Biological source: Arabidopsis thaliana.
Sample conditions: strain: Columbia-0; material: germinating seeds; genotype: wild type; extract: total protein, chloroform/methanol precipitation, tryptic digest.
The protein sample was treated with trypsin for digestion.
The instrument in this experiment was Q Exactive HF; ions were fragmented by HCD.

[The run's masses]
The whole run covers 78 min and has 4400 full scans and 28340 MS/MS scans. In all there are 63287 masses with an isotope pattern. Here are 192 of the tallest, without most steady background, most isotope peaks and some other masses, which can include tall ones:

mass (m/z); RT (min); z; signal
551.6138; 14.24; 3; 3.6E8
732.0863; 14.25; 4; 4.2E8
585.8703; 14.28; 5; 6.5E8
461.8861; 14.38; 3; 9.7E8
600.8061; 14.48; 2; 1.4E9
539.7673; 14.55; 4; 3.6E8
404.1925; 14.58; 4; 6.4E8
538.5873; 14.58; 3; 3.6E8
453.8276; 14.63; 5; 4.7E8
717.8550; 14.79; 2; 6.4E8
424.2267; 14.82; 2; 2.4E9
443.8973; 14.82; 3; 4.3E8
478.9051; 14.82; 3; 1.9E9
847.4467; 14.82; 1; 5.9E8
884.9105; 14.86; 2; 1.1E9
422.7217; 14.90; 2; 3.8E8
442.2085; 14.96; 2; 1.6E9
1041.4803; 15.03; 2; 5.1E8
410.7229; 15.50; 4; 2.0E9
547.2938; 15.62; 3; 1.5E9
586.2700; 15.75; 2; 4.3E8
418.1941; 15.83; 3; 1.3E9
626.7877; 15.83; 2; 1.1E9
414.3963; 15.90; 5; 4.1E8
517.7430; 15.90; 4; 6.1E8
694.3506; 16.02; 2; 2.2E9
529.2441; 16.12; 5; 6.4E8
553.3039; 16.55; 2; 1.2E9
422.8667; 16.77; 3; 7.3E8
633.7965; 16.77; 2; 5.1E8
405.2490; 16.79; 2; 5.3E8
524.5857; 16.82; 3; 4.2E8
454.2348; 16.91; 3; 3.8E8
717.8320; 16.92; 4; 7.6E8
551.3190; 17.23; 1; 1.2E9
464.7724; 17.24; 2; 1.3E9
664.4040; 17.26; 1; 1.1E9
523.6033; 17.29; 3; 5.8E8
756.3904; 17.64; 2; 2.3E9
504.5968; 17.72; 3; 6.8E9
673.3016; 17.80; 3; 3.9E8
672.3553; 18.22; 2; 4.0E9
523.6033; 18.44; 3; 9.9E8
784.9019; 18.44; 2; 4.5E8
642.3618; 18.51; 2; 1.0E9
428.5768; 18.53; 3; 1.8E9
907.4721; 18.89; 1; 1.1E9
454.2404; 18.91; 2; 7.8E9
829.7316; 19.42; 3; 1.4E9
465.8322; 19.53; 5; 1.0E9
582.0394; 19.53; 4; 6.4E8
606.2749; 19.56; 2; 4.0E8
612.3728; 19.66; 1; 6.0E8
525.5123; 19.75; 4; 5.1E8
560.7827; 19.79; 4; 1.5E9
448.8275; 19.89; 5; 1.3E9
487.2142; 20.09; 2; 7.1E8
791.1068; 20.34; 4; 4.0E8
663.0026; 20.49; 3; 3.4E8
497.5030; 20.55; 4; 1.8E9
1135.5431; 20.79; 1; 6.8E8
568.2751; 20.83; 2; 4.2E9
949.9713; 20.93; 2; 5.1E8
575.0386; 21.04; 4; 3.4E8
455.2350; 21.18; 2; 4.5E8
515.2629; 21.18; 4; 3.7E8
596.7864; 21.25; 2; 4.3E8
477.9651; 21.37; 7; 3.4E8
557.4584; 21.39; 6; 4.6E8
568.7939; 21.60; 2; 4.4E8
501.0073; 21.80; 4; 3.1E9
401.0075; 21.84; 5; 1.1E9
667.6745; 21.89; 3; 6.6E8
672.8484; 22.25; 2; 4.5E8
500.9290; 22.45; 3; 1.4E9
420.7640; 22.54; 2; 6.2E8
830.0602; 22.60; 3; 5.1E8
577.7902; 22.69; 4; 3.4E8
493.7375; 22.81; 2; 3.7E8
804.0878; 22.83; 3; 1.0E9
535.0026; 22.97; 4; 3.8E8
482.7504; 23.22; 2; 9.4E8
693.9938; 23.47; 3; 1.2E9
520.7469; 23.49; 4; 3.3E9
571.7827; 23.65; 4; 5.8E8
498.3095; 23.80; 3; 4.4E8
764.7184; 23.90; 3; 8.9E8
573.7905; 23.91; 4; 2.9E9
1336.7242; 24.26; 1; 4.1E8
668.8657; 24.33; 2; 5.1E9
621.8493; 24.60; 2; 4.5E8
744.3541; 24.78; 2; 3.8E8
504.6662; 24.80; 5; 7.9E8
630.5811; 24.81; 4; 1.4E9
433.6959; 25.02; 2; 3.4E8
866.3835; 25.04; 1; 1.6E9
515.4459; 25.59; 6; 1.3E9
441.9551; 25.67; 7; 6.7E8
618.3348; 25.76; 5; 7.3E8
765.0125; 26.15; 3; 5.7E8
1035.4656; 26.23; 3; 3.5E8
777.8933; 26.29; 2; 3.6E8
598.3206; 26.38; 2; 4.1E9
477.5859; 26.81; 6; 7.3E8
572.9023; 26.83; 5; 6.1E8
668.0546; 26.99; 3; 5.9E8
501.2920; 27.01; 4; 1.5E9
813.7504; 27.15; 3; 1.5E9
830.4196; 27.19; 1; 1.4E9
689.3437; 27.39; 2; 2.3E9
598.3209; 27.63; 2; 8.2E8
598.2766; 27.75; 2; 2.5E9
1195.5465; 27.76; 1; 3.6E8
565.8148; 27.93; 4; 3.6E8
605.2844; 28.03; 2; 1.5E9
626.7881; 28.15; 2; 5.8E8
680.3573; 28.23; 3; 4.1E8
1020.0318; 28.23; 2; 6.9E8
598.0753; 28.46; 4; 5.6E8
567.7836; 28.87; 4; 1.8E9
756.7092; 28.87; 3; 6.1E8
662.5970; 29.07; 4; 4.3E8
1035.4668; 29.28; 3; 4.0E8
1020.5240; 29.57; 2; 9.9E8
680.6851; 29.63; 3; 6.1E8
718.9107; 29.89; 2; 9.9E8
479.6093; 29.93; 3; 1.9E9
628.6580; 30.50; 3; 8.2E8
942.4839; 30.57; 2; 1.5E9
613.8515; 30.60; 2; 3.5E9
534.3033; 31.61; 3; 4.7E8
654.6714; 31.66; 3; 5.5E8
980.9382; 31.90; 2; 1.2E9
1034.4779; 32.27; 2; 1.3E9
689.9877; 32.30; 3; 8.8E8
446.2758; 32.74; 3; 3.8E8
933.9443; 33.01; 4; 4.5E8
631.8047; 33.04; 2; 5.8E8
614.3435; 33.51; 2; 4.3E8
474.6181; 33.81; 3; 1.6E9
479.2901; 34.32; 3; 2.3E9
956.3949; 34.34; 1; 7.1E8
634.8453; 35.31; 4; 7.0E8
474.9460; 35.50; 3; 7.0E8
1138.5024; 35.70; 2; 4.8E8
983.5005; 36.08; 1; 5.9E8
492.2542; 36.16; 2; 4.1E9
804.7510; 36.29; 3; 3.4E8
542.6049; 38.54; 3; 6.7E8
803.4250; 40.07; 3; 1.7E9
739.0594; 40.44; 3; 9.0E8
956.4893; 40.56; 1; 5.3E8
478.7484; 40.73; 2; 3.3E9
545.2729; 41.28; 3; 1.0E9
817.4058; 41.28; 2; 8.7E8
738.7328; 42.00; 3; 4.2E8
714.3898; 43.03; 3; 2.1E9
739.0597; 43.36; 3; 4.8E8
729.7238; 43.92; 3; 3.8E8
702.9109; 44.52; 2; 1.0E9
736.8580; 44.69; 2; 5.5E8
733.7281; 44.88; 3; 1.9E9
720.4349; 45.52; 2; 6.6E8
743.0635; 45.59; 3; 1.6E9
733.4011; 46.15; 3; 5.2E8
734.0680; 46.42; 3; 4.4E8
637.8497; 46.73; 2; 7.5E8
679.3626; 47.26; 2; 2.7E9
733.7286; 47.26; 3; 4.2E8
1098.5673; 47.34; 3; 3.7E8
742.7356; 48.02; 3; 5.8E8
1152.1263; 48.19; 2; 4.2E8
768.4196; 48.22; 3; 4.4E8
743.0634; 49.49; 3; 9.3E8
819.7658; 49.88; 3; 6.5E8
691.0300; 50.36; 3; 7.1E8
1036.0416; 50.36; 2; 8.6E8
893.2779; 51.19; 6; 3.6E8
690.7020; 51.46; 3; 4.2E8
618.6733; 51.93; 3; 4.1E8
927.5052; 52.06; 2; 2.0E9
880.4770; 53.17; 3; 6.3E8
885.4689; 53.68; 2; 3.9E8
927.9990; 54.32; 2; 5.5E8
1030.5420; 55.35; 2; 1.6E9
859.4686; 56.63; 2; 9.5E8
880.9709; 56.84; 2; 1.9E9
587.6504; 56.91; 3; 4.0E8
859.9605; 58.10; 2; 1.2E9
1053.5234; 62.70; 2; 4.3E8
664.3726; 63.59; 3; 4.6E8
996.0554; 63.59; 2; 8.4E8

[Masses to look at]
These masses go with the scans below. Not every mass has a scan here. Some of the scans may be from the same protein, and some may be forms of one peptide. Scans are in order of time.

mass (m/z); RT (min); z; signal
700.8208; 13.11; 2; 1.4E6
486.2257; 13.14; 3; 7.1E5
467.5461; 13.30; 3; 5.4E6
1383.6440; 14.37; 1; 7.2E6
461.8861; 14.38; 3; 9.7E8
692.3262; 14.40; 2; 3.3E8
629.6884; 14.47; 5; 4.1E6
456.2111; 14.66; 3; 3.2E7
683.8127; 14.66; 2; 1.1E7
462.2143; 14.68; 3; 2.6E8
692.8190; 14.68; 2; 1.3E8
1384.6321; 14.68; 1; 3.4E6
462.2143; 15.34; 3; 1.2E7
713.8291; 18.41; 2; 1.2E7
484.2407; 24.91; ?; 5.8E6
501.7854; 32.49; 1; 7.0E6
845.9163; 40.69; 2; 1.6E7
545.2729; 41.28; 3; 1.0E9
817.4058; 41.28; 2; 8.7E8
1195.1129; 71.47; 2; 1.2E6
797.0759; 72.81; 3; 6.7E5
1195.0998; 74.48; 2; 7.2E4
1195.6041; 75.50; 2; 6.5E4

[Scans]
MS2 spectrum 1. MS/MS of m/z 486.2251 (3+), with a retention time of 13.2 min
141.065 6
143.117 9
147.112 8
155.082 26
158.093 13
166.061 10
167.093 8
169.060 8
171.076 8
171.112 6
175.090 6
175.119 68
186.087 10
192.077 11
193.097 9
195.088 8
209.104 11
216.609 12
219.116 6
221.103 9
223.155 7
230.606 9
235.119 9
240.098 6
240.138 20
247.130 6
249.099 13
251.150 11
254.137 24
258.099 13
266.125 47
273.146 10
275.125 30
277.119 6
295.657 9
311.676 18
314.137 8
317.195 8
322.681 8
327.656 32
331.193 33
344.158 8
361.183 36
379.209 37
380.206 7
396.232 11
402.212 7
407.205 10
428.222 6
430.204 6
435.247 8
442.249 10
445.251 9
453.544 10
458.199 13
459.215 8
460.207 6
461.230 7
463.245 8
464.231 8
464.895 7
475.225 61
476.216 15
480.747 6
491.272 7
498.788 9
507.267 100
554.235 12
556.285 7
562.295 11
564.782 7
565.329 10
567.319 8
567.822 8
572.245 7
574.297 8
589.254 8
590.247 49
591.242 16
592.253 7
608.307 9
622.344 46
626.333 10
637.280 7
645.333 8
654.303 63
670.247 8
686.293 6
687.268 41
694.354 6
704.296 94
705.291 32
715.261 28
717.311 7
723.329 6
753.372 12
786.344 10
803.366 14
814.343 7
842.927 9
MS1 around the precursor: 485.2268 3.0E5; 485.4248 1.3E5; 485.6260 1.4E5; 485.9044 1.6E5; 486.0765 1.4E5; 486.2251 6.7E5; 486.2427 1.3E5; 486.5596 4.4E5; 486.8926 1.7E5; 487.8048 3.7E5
Call: [+57.0215]-AHIQM[+15.9949]VNDNGER [60%] / AH[+57.0215]IQM[+15.9949]VNDNGER [15%] / something else [25%]
These differ only in where the modification sits.
Peak assignments, assuming the first: 158.093 [y1-NH3]; 175.119 [y1]; 223.155 [int. HI-CO]; 251.150 [int. HI]; 254.137 [b4 2+]; 266.125 [b2]; 327.656 [b5 2+]; 344.158 [y3-NH3]; 361.183 [y3]; 379.209 [b3]; 458.199 [y4-NH3]; 464.895 [prec-CH4SO 3+]; 475.225 [y4]; 507.267 [b4]; 572.245 [y5-H2O]; 590.247 [y5]; 637.280 [b5-NH3]; 654.303 [b5]; 687.268 [y6-NH3]; 704.296 [y6]; 753.372 [b6]; 786.344 [y7-NH3]; 803.366 [y7]

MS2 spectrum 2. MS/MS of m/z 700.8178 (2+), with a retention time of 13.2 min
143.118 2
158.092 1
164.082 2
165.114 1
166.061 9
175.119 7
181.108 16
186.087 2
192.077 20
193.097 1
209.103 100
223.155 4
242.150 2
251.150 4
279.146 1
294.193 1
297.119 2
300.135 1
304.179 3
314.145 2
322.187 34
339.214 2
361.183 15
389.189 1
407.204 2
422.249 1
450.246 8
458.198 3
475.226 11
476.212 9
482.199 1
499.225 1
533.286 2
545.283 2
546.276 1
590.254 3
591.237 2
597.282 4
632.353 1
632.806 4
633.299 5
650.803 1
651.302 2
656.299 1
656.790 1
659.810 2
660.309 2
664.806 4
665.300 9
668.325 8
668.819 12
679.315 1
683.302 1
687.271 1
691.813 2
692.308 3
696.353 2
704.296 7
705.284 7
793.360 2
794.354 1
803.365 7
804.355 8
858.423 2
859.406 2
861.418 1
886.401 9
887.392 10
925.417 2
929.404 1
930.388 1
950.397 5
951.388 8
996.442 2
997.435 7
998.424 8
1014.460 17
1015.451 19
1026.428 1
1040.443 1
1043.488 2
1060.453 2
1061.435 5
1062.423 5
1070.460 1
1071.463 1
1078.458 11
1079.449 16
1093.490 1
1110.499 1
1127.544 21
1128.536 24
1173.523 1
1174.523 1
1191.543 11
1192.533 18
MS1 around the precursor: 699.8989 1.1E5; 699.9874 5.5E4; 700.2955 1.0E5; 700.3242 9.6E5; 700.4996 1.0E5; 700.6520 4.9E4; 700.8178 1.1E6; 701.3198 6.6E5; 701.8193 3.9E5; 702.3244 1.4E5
Call: AHIQM[+15.9949]VNDN[+0.9840]GER [80%] / AHIQM[+15.9949]VNDNGER as its M+1 isotope [10%]
The 1 Da shift has two readings: isotope or deamidation.
Peak assignments, assuming the first: 158.092 [y1-NH3]; 175.119 [y1]; 181.108 [a2]; 209.103 [b2]; 223.155 [int. HI-CO]; 242.150 [int. IQ]; 251.150 [int. HI]; 294.193 [a3]; 304.179 [b3-H2O]; 322.187 [b3]; 361.183 [y3]; 389.189 [int. IQM[+15.9949]]; 422.249 [a4]; 450.246 [b4]; 458.198 [y4-H2O]; 476.212 [y4]; 533.286 [b5-CH4SO]; 591.237 [y5]; 597.282 [b5]; 632.353 [b6-CH4SO]; 633.299 [y11-CH4SO 2+]; 656.299 [y11-H2O 2+]; 656.790 [y11-NH3 2+]; 665.300 [y11 2+]; 668.819 [prec-CH4SO 2+]; 679.315 [b6-NH3]; 687.271 [y6-H2O]; 691.813 [prec-H2O 2+]; 692.308 [prec-NH3 2+]; 696.353 [b6]; 705.284 [y6]; 793.360 [b7-NH3]; 804.355 [y7]; 861.418 [b8-CH4SO]; 887.392 [y8-CH4SO]; 925.417 [b8]; 951.388 [y8]; 1015.451 [y9-CH4SO]; 1040.443 [b9]; 1061.435 [y9-H2O]; 1062.423 [y9-NH3]; 1079.449 [y9]; 1128.536 [y10-CH4SO]; 1174.523 [y10-H2O]; 1192.533 [y10]

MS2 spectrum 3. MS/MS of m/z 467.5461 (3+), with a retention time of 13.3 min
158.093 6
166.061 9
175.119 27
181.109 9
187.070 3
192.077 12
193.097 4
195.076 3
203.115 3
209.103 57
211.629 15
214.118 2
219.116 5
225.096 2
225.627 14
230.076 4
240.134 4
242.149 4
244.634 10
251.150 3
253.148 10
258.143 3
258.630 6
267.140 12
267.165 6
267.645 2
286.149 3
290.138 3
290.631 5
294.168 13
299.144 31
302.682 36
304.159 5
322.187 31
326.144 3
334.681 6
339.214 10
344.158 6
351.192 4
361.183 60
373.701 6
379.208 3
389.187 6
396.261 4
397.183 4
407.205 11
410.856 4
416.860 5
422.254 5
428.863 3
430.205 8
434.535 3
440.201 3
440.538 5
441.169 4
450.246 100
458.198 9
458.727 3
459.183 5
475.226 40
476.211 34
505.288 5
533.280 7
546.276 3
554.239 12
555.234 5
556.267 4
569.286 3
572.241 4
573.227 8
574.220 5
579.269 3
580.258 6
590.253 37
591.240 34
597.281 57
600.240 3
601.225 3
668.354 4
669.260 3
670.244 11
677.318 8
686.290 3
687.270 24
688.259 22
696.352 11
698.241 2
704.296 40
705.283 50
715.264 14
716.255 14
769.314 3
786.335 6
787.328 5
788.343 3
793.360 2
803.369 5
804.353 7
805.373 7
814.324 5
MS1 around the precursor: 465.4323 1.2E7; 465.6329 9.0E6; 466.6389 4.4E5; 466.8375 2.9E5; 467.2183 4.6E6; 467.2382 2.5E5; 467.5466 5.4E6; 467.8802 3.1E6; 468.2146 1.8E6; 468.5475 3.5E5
Call: AHIQM[+15.9949]VNDN[+0.9840]GER [55%] / AHIQM[+15.9949]VN[+0.9840]DNGER [35%]
These differ only in where the modification sits.
Peak assignments, assuming the first: 158.093 [y1-NH3]; 175.119 [y1]; 181.109 [a2]; 187.070 [int. GE]; 209.103 [b2]; 214.118 [int. VN]; 225.627 [b4 2+]; 230.076 [int. ND]; 242.149 [int. IQ]; 251.150 [int. HI]; 286.149 [y2-H2O]; 290.138 [b5-H2O 2+]; 290.631 [b5-NH3 2+]; 299.144 [b5 2+]; 304.159 [y2]; 322.187 [b3]; 344.158 [y3-NH3]; 361.183 [y3]; 379.208 [int. HIQ]; 389.187 [int. IQM[+15.9949]]; 397.183 [b7-NH3 2+]; 422.254 [a4]; 450.246 [b4]; 458.198 [y4-H2O]; 459.183 [y4-NH3]; 476.211 [y4]; 533.280 [b5-CH4SO]; 569.286 [a5]; 573.227 [y5-H2O]; 579.269 [b5-H2O]; 580.258 [b5-NH3]; 591.240 [y5]; 597.281 [b5]; 668.354 [a6]; 687.270 [y6-H2O]; 688.259 [y6-NH3]; 696.352 [b6]; 705.283 [y6]; 786.335 [y7-H2O]; 787.328 [y7-NH3]; 793.360 [b7-NH3]; 804.353 [y7]

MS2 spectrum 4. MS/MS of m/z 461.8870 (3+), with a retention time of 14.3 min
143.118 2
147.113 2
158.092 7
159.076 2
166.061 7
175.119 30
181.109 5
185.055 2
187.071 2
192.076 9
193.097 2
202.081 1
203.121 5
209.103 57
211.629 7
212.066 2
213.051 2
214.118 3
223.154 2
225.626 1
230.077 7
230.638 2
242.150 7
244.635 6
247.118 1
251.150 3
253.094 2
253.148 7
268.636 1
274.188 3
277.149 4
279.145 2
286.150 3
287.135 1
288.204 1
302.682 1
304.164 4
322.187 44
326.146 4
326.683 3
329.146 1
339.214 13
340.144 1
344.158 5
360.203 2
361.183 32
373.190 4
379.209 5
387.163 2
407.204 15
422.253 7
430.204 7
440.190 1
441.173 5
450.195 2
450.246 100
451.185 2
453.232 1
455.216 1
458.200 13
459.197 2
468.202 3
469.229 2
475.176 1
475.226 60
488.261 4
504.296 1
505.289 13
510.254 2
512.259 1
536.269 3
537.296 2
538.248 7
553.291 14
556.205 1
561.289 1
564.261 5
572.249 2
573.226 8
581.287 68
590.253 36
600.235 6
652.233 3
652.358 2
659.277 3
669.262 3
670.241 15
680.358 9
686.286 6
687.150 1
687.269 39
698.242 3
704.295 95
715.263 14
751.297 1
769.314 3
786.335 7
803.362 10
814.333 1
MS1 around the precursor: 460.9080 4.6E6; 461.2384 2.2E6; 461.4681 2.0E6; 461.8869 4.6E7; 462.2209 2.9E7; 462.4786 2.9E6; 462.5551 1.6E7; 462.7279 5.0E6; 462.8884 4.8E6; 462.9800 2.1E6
Call: AHIQMVNDNGER [99%]
Peak assignments: 158.092 [y1-NH3]; 159.076 [int. GE-CO]; 175.119 [y1]; 181.109 [a2]; 187.071 [int. GE]; 202.081 [int. ND-CO]; 209.103 [b2]; 214.118 [int. VN]; 223.154 [int. HI-CO]; 225.626 [b4 2+]; 230.077 [int. ND]; 242.150 [int. IQ]; 251.150 [int. HI]; 286.150 [y2-H2O]; 287.135 [y2-NH3]; 304.164 [y2]; 322.187 [b3]; 329.146 [int. VND]; 344.158 [y3-NH3]; 361.183 [y3]; 373.190 [int. IQM]; 379.209 [int. HIQ]; 422.253 [a4]; 450.246 [b4]; 455.216 [b8 2+]; 458.200 [y4-NH3]; 459.197 [y8-NH3 2+]; 475.226 [y4]; 553.291 [a5]; 564.261 [b5-NH3]; 573.226 [y5-NH3]; 581.287 [b5]; 590.253 [y5]; 652.358 [a6]; 680.358 [b6]; 686.286 [y6-H2O]; 687.269 [y6-NH3]; 704.295 [y6]; 786.335 [y7-NH3]; 803.362 [y7]

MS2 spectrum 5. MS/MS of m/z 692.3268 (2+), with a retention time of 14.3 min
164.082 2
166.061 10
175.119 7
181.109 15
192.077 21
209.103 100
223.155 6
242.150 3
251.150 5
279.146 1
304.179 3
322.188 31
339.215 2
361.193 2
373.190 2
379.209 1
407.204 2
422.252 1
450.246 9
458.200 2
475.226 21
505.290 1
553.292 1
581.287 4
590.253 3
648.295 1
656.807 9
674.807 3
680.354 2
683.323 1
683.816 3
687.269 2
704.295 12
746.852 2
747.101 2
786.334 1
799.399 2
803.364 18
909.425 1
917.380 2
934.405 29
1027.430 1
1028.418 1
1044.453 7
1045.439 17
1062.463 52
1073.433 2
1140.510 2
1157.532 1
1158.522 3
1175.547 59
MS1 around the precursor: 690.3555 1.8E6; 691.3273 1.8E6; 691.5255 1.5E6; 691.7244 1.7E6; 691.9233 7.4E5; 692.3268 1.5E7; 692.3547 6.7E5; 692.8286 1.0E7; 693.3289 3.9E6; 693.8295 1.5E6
The same neutral mass as scan 4, at another charge and at about the same time. Recurring here: that scan's b4, b5, b6, y1, y4, y5, y6 and y7.
Call: AHIQMVNDNGER [99%]
Peak assignments: 175.119 [y1]; 181.109 [a2]; 209.103 [b2]; 223.155 [int. HI-CO]; 242.150 [int. IQ]; 251.150 [int. HI]; 304.179 [b3-H2O]; 322.188 [b3]; 373.190 [int. IQM]; 379.209 [int. HIQ]; 422.252 [a4]; 450.246 [b4]; 458.200 [y4-NH3]; 475.226 [y4]; 553.292 [a5]; 581.287 [b5]; 590.253 [y5]; 648.295 [y11-NH3 2+]; 656.807 [y11 2+]; 680.354 [b6]; 683.323 [prec-H2O 2+]; 683.816 [prec-NH3 2+]; 687.269 [y6-NH3]; 704.295 [y6]; 786.334 [y7-NH3]; 803.364 [y7]; 909.425 [b8]; 917.380 [y8-NH3]; 934.405 [y8]; 1044.453 [y9-H2O]; 1045.439 [y9-NH3]; 1062.463 [y9]; 1157.532 [y10-H2O]; 1158.522 [y10-NH3]; 1175.547 [y10]

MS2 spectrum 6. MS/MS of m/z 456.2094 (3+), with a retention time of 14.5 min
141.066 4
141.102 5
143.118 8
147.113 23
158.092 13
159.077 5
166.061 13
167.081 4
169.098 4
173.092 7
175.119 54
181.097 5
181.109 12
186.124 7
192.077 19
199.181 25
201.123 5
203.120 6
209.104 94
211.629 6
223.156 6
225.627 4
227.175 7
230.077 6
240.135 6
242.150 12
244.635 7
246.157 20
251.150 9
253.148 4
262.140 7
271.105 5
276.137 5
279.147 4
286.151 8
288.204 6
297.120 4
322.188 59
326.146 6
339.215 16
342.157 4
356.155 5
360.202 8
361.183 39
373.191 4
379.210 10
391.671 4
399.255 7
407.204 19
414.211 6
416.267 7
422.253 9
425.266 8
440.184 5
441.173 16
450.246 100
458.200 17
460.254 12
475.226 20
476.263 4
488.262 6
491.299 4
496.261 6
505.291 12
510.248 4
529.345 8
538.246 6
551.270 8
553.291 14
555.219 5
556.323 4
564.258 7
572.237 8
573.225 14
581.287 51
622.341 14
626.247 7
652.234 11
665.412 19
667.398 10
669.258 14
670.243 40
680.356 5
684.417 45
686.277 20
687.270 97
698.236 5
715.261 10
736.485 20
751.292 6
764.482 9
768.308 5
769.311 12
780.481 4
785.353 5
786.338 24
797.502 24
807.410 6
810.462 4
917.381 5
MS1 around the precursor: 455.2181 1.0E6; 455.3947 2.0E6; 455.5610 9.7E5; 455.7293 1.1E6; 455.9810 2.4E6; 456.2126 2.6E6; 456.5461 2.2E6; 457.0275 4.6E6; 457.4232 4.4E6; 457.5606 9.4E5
Against scan 5, the neutral mass is about 17.03 Da lighter. The peaks in common include that scan's b2, b3, b4, b5, b6 and y1. Moved by the same mass: scan 5's y4 to 458.200, y5 to 573.225, y6 to 687.270, y7 to 786.338, y8 to 917.381.
Call: AHIQMVNDN[-17.0265]GER [70%] / something else [30%]
Peak assignments: 158.092 [y1-NH3]; 175.119 [y1]; 181.097 [y3 2+]; 181.109 [a2]; 209.104 [b2]; 223.156 [int. HI-CO]; 225.627 [b4 2+]; 230.077 [int. ND]; 242.150 [int. IQ]; 251.150 [int. HI]; 286.151 [y2-H2O]; 322.188 [b3]; 361.183 [y3]; 373.191 [int. IQM]; 379.210 [int. HIQ]; 422.253 [a4]; 441.173 [y4-NH3]; 450.246 [b4]; 458.200 [y4]; 510.248 [int. HIQM]; 553.291 [a5]; 555.219 [y5-H2O]; 564.258 [b5-NH3]; 573.225 [y5]; 581.287 [b5]; 669.258 [y6-H2O]; 670.243 [y6-NH3]; 680.356 [b6]; 687.270 [y6]; 769.311 [y7-NH3]; 786.338 [y7]; 917.381 [y8]

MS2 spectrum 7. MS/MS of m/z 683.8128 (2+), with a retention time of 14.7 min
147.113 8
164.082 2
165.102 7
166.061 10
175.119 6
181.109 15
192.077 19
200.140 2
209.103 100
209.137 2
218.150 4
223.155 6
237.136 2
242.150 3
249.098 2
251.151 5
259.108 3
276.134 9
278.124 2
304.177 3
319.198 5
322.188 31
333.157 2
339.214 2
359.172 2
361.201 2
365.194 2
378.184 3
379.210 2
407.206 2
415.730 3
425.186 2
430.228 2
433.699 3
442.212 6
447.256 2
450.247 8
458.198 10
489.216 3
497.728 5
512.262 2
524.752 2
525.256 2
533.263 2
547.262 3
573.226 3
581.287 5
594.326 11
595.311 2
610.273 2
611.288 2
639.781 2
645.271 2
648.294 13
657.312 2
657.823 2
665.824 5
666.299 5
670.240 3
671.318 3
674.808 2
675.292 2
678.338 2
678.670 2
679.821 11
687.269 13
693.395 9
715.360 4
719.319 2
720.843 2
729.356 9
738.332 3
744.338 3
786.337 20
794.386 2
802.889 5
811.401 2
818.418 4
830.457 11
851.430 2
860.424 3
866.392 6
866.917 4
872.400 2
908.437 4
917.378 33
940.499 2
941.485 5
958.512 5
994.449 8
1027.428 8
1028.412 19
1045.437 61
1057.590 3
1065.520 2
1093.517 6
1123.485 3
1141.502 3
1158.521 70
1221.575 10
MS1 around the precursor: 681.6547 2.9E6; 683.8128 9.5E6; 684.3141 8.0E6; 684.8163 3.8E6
Against scan 5, the neutral mass is about 17.03 Da lighter. Shared peaks include scan 5's b2, b3, b4, b5 and y1. Moved by the same mass: scan 5's y4 to 458.198, y5 to 573.226, y6 to 687.269, y7 to 786.337, y8 to 917.378.
Call: AHIQMVNDN[-17.0265]GER [70%] / something else [30%]
Peak assignments: 175.119 [y1]; 181.109 [a2]; 209.103 [b2]; 223.155 [int. HI-CO]; 242.150 [int. IQ]; 251.151 [int. HI]; 304.177 [b3-H2O]; 322.188 [b3]; 359.172 [int. QMV]; 379.210 [int. HIQ]; 450.247 [b4]; 458.198 [y4]; 573.226 [y5]; 581.287 [b5]; 639.781 [y11-NH3 2+]; 648.294 [y11 2+]; 670.240 [y6-NH3]; 674.808 [prec-H2O 2+]; 675.292 [prec-NH3 2+]; 687.269 [y6]; 786.337 [y7]; 917.378 [y8]; 1027.428 [y9-H2O]; 1028.412 [y9-NH3]; 1045.437 [y9]; 1141.502 [y10-NH3]; 1158.521 [y10]

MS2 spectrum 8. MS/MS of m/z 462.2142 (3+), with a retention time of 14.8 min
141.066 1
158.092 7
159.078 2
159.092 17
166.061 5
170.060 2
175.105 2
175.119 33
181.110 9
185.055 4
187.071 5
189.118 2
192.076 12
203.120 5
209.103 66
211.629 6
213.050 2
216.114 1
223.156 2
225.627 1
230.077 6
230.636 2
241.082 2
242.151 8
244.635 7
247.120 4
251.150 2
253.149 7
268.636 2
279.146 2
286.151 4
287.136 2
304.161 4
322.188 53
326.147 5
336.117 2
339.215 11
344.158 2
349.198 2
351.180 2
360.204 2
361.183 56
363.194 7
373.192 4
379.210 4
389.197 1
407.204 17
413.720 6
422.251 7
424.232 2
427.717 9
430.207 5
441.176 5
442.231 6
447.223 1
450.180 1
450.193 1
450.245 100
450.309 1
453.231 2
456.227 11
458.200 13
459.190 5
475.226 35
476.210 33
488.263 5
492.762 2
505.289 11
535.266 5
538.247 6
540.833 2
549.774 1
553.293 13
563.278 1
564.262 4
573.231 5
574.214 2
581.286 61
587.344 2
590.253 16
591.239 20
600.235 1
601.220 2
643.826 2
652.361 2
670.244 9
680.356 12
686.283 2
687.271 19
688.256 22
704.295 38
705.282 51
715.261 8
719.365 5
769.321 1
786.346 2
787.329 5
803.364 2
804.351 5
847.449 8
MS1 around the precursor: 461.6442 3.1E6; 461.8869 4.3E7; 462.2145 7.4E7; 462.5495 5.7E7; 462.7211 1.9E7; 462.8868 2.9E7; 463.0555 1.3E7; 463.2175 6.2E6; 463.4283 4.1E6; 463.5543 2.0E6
Against scan 4, the neutral mass is about 0.98 Da heavier. The peaks in common include that scan's b3, b4, b4 2+, b5, b6, y1, y2 and y3. Shifted by that mass: that scan's y4 to 476.210, y5 to 591.239, y6 to 705.282, y7 to 804.351.
Call: AHIQMVNDN[+0.9840]GER [95%]
Peak assignments: 158.092 [y1-NH3]; 159.078 [int. GE-CO]; 175.119 [y1]; 181.110 [a2]; 187.071 [int. GE]; 209.103 [b2]; 223.156 [int. HI-CO]; 225.627 [b4 2+]; 230.077 [int. ND]; 242.151 [int. IQ]; 251.150 [int. HI]; 286.151 [y2-H2O]; 287.136 [y2-NH3]; 304.161 [y2]; 322.188 [b3]; 344.158 [y3-NH3]; 361.183 [y3]; 373.192 [int. IQM]; 379.210 [int. HIQ]; 422.251 [a4]; 450.245 [b4]; 458.200 [y4-H2O]; 476.210 [y4]; 553.293 [a5]; 563.278 [b5-H2O]; 564.262 [b5-NH3]; 573.231 [y5-H2O]; 574.214 [y5-NH3]; 581.286 [b5]; 591.239 [y5]; 652.361 [a6]; 680.356 [b6]; 687.271 [y6-H2O]; 688.256 [y6-NH3]; 705.282 [y6]; 787.329 [y7-NH3]; 804.351 [y7]

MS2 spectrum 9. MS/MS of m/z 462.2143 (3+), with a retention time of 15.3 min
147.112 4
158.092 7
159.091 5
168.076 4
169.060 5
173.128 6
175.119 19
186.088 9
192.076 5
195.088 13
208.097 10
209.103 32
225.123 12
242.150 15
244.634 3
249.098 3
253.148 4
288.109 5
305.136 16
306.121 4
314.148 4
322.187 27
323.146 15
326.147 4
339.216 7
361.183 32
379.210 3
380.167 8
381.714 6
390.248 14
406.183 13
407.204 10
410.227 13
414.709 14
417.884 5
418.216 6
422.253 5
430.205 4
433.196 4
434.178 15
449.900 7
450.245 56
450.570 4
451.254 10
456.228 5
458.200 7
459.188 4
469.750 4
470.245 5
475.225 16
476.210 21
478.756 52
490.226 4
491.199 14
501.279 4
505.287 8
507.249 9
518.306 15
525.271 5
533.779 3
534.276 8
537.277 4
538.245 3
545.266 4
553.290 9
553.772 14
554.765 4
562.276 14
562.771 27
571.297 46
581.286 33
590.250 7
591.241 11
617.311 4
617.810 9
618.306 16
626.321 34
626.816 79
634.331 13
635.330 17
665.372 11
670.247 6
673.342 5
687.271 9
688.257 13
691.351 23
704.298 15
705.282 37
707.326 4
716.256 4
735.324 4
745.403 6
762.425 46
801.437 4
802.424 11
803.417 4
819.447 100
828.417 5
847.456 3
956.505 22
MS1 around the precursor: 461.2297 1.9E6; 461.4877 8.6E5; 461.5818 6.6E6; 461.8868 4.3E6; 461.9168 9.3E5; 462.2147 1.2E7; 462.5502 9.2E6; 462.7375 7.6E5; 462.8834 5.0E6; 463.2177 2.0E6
Same precursor as scan 8. The peaks in common include scan 8's b3, b4, b5, y1, y3, y4, y5 and y6.
Call: AHIQMVNDN[+0.9840]GER [90%] / AHIQMVN[+0.9840]DNGER [5%]
These differ only in where the modification sits.
Peak assignments, assuming the first: 158.092 [y1-NH3]; 175.119 [y1]; 209.103 [b2]; 322.187 [b3]; 361.183 [y3]; 379.210 [int. HIQ]; 422.253 [a4]; 450.245 [b4]; 458.200 [y4-H2O]; 459.188 [y4-NH3]; 476.210 [y4]; 553.290 [a5]; 581.286 [b5]; 591.241 [y5]; 687.271 [y6-H2O]; 688.257 [y6-NH3]; 705.282 [y6]

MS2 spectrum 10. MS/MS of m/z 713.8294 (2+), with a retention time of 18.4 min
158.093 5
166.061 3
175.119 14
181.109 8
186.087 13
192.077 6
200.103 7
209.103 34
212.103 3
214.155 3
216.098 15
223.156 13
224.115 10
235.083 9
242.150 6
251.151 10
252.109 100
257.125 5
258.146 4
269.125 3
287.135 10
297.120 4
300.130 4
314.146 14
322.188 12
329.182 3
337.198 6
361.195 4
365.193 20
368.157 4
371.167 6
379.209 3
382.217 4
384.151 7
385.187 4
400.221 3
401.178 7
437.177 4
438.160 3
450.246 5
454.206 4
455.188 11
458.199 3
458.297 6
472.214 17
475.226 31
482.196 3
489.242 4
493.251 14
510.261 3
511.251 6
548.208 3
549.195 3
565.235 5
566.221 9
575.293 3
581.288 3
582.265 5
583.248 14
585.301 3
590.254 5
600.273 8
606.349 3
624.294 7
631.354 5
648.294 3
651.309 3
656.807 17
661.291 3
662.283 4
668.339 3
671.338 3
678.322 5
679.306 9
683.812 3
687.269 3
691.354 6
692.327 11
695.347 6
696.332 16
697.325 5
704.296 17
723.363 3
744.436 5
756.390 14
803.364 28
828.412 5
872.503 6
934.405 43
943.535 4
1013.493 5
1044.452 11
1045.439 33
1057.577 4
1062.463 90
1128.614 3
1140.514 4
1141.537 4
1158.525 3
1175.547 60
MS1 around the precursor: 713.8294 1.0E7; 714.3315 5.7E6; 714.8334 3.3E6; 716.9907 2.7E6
Relative to scan 4, the neutral mass is about 43.01 Da heavier. Recurring here: that scan's y1, y4, y5, y6 and y7. Moved by the same mass: that scan's b2 to 252.109, b3 to 365.193, b4 to 493.251, b5 to 624.294, b6 to 723.363.
Call: [+43.0058]-AHIQMVNDNGER [90%]
Peak assignments: 158.093 [y1-NH3]; 175.119 [y1]; 214.155 [int. IQ-CO]; 223.156 [int. HI-CO]; 224.115 [a2]; 242.150 [int. IQ]; 251.151 [int. HI]; 252.109 [b2]; 287.135 [y2-NH3]; 337.198 [a3]; 365.193 [b3]; 379.209 [int. HIQ]; 458.199 [y4-NH3]; 475.226 [y4]; 493.251 [b4]; 590.254 [y5]; 624.294 [b5]; 648.294 [y11-NH3 2+]; 656.807 [y11 2+]; 687.269 [y6-NH3]; 704.296 [y6]; 723.363 [b6]; 803.364 [y7]; 934.405 [y8]; 1044.452 [y9-H2O]; 1045.439 [y9-NH3]; 1062.463 [y9]; 1158.525 [y10-NH3]; 1175.547 [y10]

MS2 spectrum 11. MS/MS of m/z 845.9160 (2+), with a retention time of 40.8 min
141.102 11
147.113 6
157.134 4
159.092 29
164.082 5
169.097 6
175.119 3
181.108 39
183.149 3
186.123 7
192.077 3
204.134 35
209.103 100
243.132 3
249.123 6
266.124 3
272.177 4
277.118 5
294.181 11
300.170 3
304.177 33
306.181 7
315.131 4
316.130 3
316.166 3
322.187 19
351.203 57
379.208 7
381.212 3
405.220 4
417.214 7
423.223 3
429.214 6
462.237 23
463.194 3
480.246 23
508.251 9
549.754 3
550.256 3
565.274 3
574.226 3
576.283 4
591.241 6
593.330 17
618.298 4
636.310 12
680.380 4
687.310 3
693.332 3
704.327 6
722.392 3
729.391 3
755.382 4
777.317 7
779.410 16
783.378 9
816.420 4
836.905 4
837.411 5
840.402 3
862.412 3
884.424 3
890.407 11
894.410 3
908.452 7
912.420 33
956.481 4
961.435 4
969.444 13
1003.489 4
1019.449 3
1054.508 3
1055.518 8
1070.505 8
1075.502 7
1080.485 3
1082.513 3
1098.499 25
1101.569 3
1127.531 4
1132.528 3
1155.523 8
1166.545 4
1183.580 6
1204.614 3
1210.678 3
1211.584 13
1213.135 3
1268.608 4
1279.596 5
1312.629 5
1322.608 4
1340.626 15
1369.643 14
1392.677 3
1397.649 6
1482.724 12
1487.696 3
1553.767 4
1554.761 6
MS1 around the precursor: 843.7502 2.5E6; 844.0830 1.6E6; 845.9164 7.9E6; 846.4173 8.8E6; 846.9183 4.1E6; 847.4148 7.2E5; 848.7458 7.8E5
Call: HAIGEQFEWIEFK[+57.0215] [75%] / something else [25%]
Peak assignments: 159.092 [imm W]; 181.108 [a2]; 186.123 [y1-H2O]; 204.134 [y1]; 209.103 [b2]; 243.132 [int. IE]; 249.123 [int. FE-CO]; 272.177 [int. WI-CO]; 277.118 [int. FE]; 300.170 [int. WI]; 304.177 [b3-H2O]; 315.131 [int. GEQ]; 316.130 [int. EW]; 322.187 [b3]; 351.203 [y2]; 379.208 [b4]; 429.214 [int. EWI]; 462.237 [y3-H2O]; 463.194 [int. FEW]; 480.246 [y3]; 508.251 [b5]; 549.754 [b9 2+]; 550.256 [b9 2+ isotope]; 576.283 [int. FEWI]; 593.330 [y4]; 618.298 [b6-H2O]; 636.310 [b6]; 755.382 [a7]; 779.410 [y5]; 783.378 [b7]; 836.905 [prec-H2O 2+]; 837.411 [prec-H2O 2+ isotope]; 884.424 [a8]; 894.410 [b8-H2O]; 908.452 [y6]; 912.420 [b8]; 1055.518 [y7]; 1070.505 [a9]; 1080.485 [b9-H2O]; 1098.499 [b9]; 1166.545 [y8-NH3]; 1183.580 [y8]; 1211.584 [b10]; 1312.629 [y9]; 1322.608 [b11-H2O]; 1340.626 [b11]; 1369.643 [y10]; 1482.724 [y11]; 1487.696 [b12]; 1553.767 [y12]; 1554.761 [y12 isotope]

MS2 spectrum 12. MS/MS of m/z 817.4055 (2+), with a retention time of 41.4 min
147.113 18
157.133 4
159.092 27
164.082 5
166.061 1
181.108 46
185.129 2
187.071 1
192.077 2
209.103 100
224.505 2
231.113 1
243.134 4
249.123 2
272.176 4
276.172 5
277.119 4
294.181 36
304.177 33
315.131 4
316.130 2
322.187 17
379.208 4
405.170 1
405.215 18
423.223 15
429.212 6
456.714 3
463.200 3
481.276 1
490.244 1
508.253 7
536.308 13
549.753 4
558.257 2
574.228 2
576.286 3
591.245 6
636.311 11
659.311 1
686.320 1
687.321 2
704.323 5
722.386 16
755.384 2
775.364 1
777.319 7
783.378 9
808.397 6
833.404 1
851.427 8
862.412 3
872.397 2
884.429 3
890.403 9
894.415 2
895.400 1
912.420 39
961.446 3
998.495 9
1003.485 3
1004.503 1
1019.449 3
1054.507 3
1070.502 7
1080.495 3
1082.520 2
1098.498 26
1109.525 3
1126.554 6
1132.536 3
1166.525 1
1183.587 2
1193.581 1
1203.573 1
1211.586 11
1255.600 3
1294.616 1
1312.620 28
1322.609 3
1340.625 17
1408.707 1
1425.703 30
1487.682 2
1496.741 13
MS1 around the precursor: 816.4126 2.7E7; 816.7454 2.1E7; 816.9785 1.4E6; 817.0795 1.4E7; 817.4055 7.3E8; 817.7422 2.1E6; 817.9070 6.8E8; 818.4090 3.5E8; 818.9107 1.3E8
Call: HAIGEQFEWIEFK [99%]
Peak assignments: 147.113 [y1]; 157.133 [int. AI-CO]; 159.092 [imm W]; 181.108 [a2]; 185.129 [int. AI]; 187.071 [int. GE]; 209.103 [b2]; 243.134 [int. IE]; 249.123 [int. FE-CO]; 276.172 [y2-H2O]; 277.119 [int. FE]; 294.181 [y2]; 304.177 [b3-H2O]; 315.131 [int. GEQ]; 316.130 [int. EW]; 322.187 [b3]; 379.208 [b4]; 405.215 [y3-H2O]; 423.223 [y3]; 429.212 [int. EWI]; 456.714 [b8 2+]; 463.200 [int. FEW]; 490.244 [b5-H2O]; 508.253 [b5]; 536.308 [y4]; 549.753 [b9 2+]; 558.257 [int. EWIE]; 636.311 [b6]; 722.386 [y5]; 755.384 [a7]; 783.378 [b7]; 808.397 [prec-H2O 2+]; 851.427 [y6]; 884.429 [a8]; 894.415 [b8-H2O]; 895.400 [b8-NH3]; 912.420 [b8]; 998.495 [y7]; 1070.502 [a9]; 1080.495 [b9-H2O]; 1098.498 [b9]; 1109.525 [y8-NH3]; 1126.554 [y8]; 1183.587 [a10]; 1193.581 [b10-H2O]; 1211.586 [b10]; 1255.600 [y9]; 1294.616 [y10-H2O]; 1312.620 [y10]; 1322.609 [b11-H2O]; 1340.625 [b11]; 1425.703 [y11]; 1487.682 [b12]; 1496.741 [y12]

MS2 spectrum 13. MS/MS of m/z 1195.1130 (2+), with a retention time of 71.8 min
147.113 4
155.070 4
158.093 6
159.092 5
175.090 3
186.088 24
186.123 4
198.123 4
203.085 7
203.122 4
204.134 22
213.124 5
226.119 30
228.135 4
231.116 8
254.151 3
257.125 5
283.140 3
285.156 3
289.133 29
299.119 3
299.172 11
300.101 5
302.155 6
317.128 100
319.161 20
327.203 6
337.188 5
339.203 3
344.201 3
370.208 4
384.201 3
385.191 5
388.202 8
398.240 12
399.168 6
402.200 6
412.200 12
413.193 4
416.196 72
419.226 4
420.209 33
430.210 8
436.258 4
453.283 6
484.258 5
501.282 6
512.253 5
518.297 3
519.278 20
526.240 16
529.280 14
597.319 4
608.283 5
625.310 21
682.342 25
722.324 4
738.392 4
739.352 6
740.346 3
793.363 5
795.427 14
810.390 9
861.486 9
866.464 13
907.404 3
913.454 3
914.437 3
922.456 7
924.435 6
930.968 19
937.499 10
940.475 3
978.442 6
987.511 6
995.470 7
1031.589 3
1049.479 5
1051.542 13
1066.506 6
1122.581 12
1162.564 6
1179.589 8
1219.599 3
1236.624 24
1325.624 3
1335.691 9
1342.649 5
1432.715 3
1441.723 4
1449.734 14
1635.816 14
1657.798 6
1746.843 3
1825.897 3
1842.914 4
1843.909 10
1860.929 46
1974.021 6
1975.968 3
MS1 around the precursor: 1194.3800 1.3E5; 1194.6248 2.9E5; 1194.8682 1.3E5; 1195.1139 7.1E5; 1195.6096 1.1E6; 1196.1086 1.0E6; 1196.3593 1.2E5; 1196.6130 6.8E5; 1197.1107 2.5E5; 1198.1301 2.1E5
Call: NAMVLPQWNVNANAALYVTN[+0.9840]GK [99%]
Peak assignments: 147.113 [y1]; 158.093 [a2]; 159.092 [imm W]; 175.090 [int. AM-CO]; 186.088 [b2]; 186.123 [y2-H2O]; 198.123 [int. PQ-CO]; 203.085 [int. AM]; 203.122 [int. MV-CO]; 204.134 [y2]; 226.119 [int. PQ]; 231.116 [int. MV]; 257.125 [int. ANA]; 285.156 [int. VNA]; 289.133 [a3]; 299.119 [b3-H2O]; 300.101 [b3-NH3]; 302.155 [int. AMV]; 317.128 [b3]; 319.161 [y3]; 339.203 [int. LPQ]; 344.201 [int. MVL]; 370.208 [int. NAAL]; 388.202 [a4]; 399.168 [b4-NH3]; 402.200 [y4-H2O]; 412.200 [int. PQW]; 416.196 [b4]; 420.209 [y4]; 501.282 [a5]; 512.253 [b5-NH3]; 519.278 [y5]; 526.240 [int. PQWN]; 529.280 [b5]; 625.310 [int. PQWNV]; 682.342 [y6]; 739.352 [int. PQWNVN]; 795.427 [y7]; 866.464 [y8]; 922.456 [b8-H2O]; 930.968 [y17 2+]; 937.499 [y9]; 940.475 [b8]; 987.511 [y18 2+]; 1051.542 [y10]; 1122.581 [y11]; 1219.599 [y12-NH3]; 1236.624 [y12]; 1335.691 [y13]; 1432.715 [y14-NH3]; 1449.734 [y14]; 1635.816 [y15]; 1746.843 [y16-NH3]; 1842.914 [y17-H2O]; 1843.909 [y17-NH3]; 1860.929 [y17]; 1974.021 [y18]

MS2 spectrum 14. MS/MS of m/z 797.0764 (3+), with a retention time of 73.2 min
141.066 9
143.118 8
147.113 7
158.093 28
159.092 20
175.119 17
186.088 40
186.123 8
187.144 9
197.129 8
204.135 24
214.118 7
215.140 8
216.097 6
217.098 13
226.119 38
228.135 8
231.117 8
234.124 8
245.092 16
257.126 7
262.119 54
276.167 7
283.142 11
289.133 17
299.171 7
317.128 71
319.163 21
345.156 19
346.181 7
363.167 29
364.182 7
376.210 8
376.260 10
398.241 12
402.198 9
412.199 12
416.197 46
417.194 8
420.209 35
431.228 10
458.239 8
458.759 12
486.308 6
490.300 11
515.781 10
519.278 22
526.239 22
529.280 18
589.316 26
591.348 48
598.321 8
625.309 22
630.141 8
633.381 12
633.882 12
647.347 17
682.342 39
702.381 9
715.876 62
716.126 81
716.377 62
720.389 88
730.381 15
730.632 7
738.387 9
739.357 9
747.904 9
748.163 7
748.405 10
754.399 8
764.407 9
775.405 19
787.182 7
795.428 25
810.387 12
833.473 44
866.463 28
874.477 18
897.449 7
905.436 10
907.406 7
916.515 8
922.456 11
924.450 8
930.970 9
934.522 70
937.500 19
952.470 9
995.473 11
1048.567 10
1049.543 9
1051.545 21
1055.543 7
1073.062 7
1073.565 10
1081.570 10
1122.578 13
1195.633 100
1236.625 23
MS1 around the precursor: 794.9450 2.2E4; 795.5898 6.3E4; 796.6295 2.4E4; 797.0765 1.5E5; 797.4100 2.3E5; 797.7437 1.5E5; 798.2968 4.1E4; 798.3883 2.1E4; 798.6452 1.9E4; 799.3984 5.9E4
The same neutral mass as scan 13, in a different charge state. The peaks in common include scan 13's y6, y7, y8, y9, y10, y11, y12 and y17 2+.
Call: NAMVLPQWNVNANAALYVTN[+0.9840]GK [99%]
Peak assignments: 147.113 [y1]; 158.093 [a2]; 159.092 [imm W]; 186.088 [b2]; 186.123 [y2-H2O]; 204.135 [y2]; 257.126 [int. ANA]; 289.133 [a3]; 317.128 [b3]; 319.163 [y3]; 402.198 [y4-H2O]; 412.199 [int. PQW]; 416.197 [b4]; 420.209 [y4]; 519.278 [y5]; 526.239 [int. PQWN]; 529.280 [b5]; 625.309 [int. PQWNV]; 682.342 [y6]; 739.357 [int. PQWNVN]; 754.399 [b7]; 795.428 [y7]; 866.463 [y8]; 922.456 [b8-H2O]; 930.970 [y17 2+]; 937.500 [y9]; 1051.545 [y10]; 1122.578 [y11]; 1236.625 [y12]

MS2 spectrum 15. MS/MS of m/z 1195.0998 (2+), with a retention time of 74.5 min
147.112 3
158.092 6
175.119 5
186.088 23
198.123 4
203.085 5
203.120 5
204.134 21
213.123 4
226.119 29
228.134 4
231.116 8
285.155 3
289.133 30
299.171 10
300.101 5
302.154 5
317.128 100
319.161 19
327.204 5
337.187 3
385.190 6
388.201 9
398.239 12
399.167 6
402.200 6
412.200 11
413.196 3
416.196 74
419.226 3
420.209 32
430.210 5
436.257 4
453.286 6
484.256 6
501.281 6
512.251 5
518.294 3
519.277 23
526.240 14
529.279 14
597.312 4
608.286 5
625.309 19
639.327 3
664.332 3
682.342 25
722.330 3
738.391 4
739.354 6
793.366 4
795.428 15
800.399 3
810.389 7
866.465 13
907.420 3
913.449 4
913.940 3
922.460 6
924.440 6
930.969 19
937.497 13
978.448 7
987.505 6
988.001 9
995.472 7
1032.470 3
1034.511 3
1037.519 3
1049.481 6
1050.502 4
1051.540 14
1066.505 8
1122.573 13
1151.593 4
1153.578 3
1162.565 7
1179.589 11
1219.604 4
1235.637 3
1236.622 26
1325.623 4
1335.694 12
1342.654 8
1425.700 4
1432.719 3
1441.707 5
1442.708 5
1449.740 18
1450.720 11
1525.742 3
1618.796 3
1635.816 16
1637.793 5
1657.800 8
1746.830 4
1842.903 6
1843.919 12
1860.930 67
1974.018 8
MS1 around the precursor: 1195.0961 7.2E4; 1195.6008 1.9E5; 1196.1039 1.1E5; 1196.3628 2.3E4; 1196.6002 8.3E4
The same neutral mass as scan 14, in a different charge state. The peaks in common include that scan's y6, y7, y8, y9, y10, y11, y12 and y17 2+.
Call: NAMVLPQWNVNANAALYVTN[+0.9840]GK [99%]
Peak assignments: 147.112 [y1]; 158.092 [a2]; 186.088 [b2]; 198.123 [int. PQ-CO]; 203.085 [int. AM]; 203.120 [int. MV-CO]; 204.134 [y2]; 226.119 [int. PQ]; 231.116 [int. MV]; 285.155 [int. VNA]; 289.133 [a3]; 300.101 [b3-NH3]; 302.154 [int. AMV]; 317.128 [b3]; 319.161 [y3]; 388.201 [a4]; 399.167 [b4-NH3]; 402.200 [y4-H2O]; 412.200 [int. PQW]; 416.196 [b4]; 419.226 [int. AALY]; 420.209 [y4]; 512.251 [b5-NH3]; 519.277 [y5]; 526.240 [int. PQWN]; 529.279 [b5]; 625.309 [int. PQWNV]; 664.332 [y6-H2O]; 682.342 [y6]; 739.354 [int. PQWNVN]; 795.428 [y7]; 866.465 [y8]; 922.460 [b8-H2O]; 930.969 [y17 2+]; 937.497 [y9]; 987.505 [y18 2+]; 988.001 [y18 2+ isotope]; 1034.511 [y10-NH3]; 1051.540 [y10]; 1122.573 [y11]; 1153.578 [b10]; 1219.604 [y12-NH3]; 1236.622 [y12]; 1335.694 [y13]; 1432.719 [y14-NH3]; 1449.740 [y14]; 1618.796 [y15-NH3]; 1635.816 [y15]; 1746.830 [y16-NH3]; 1842.903 [y17-H2O]; 1843.919 [y17-NH3]; 1860.930 [y17]; 1974.018 [y18]

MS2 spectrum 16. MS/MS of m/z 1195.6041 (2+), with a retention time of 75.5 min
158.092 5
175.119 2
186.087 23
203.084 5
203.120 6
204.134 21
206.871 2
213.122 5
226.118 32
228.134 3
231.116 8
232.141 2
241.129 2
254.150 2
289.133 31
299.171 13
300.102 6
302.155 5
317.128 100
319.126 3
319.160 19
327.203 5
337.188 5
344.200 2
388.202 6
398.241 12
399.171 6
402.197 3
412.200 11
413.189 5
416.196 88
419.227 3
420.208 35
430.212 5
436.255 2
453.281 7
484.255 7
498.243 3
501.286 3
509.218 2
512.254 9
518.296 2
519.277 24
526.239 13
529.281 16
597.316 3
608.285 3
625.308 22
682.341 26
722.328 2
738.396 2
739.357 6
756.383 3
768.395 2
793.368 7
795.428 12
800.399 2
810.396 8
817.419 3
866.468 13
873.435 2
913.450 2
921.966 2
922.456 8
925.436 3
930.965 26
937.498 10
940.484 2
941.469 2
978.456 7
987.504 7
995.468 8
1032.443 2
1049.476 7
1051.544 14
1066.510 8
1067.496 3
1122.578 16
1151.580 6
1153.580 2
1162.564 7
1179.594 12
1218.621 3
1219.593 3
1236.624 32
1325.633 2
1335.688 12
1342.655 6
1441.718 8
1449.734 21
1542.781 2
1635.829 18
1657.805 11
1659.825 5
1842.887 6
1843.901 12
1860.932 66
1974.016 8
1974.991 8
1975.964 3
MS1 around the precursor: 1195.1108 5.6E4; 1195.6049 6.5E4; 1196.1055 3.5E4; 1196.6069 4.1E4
Call: NAMVLPQWNVNANAALYVTN[+0.9840]GK as its M+1 isotope [90%]
Peak assignments: 158.092 [a2]; 186.087 [b2]; 203.084 [int. AM]; 203.120 [int. MV-CO]; 204.134 [y2]; 226.118 [int. PQ]; 231.116 [int. MV]; 289.133 [a3]; 300.102 [b3-NH3]; 302.155 [int. AMV]; 317.128 [b3]; 319.160 [y3]; 344.200 [int. MVL]; 388.202 [a4]; 399.171 [b4-NH3]; 402.197 [y4-H2O]; 412.200 [int. PQW]; 416.196 [b4]; 419.227 [int. AALY]; 420.208 [y4]; 501.286 [a5]; 512.254 [b5-NH3]; 519.277 [y5]; 526.239 [int. PQWN]; 529.281 [b5]; 625.308 [int. PQWNV]; 682.341 [y6]; 739.357 [int. PQWNVN]; 795.428 [y7]; 866.468 [y8]; 873.435 [y16-H2O 2+]; 921.966 [y17-H2O 2+]; 922.456 [b8-H2O]; 930.965 [y17 2+]; 937.498 [y9]; 987.504 [y18 2+]; 1051.544 [y10]; 1122.578 [y11]; 1153.580 [b10]; 1218.621 [y12-H2O]; 1219.593 [y12-NH3]; 1236.624 [y12]; 1335.688 [y13]; 1449.734 [y14]; 1635.829 [y15]; 1843.901 [y17-NH3]; 1860.932 [y17]; 1974.016 [y18]

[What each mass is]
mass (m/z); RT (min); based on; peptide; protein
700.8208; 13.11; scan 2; AHIQM[+15.9949]VNDN[+0.9840]GER (uncertain); CRB
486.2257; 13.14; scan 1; [+57.0215]-AHIQM[+15.9949]VNDNGER (uncertain); CRB, if the peptide is right
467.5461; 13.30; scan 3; AHIQM[+15.9949]VNDN[+0.9840]GER (site uncertain); CRB
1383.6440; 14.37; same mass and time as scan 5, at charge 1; AHIQMVNDNGER; CRB
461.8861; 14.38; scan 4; AHIQMVNDNGER; CRB
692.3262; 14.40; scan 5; AHIQMVNDNGER; CRB
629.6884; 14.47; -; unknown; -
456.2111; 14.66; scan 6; AHIQMVNDN[-17.0265]GER (uncertain); CRB, if the peptide is right
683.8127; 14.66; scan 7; AHIQMVNDN[-17.0265]GER (uncertain); CRB, if the peptide is right
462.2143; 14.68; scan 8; AHIQMVNDN[+0.9840]GER; CRB
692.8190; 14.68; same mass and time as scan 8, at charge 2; AHIQMVNDN[+0.9840]GER; CRB
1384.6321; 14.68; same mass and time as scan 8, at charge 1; AHIQMVNDN[+0.9840]GER; CRB
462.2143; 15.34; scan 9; AHIQMVNDN[+0.9840]GER (site uncertain); CRB
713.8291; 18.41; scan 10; [+43.0058]-AHIQMVNDNGER; CRB
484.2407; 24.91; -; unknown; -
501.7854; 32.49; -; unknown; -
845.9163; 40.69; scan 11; HAIGEQFEWIEFK[+57.0215] (uncertain); CRB, if the peptide is right
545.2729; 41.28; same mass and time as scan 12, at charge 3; HAIGEQFEWIEFK; CRB
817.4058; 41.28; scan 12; HAIGEQFEWIEFK; CRB
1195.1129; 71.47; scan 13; NAMVLPQWNVNANAALYVTN[+0.9840]GK; CRB
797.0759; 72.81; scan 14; NAMVLPQWNVNANAALYVTN[+0.9840]GK; CRB
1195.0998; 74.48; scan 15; NAMVLPQWNVNANAALYVTN[+0.9840]GK; CRB
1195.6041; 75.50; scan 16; NAMVLPQWNVNANAALYVTN[+0.9840]GK as its M+1 isotope; CRB

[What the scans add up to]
- Scans 2, 3, 4, 5, 8, 9, 10, 12, 13, 14, 15 and 16: 3 peptides of 12S seed storage protein CRB (CRB, P15456). These scans cover residues 326-359 and 382-394 of its 455 residues. Scans 1, 6, 7 and 11 may belong here too.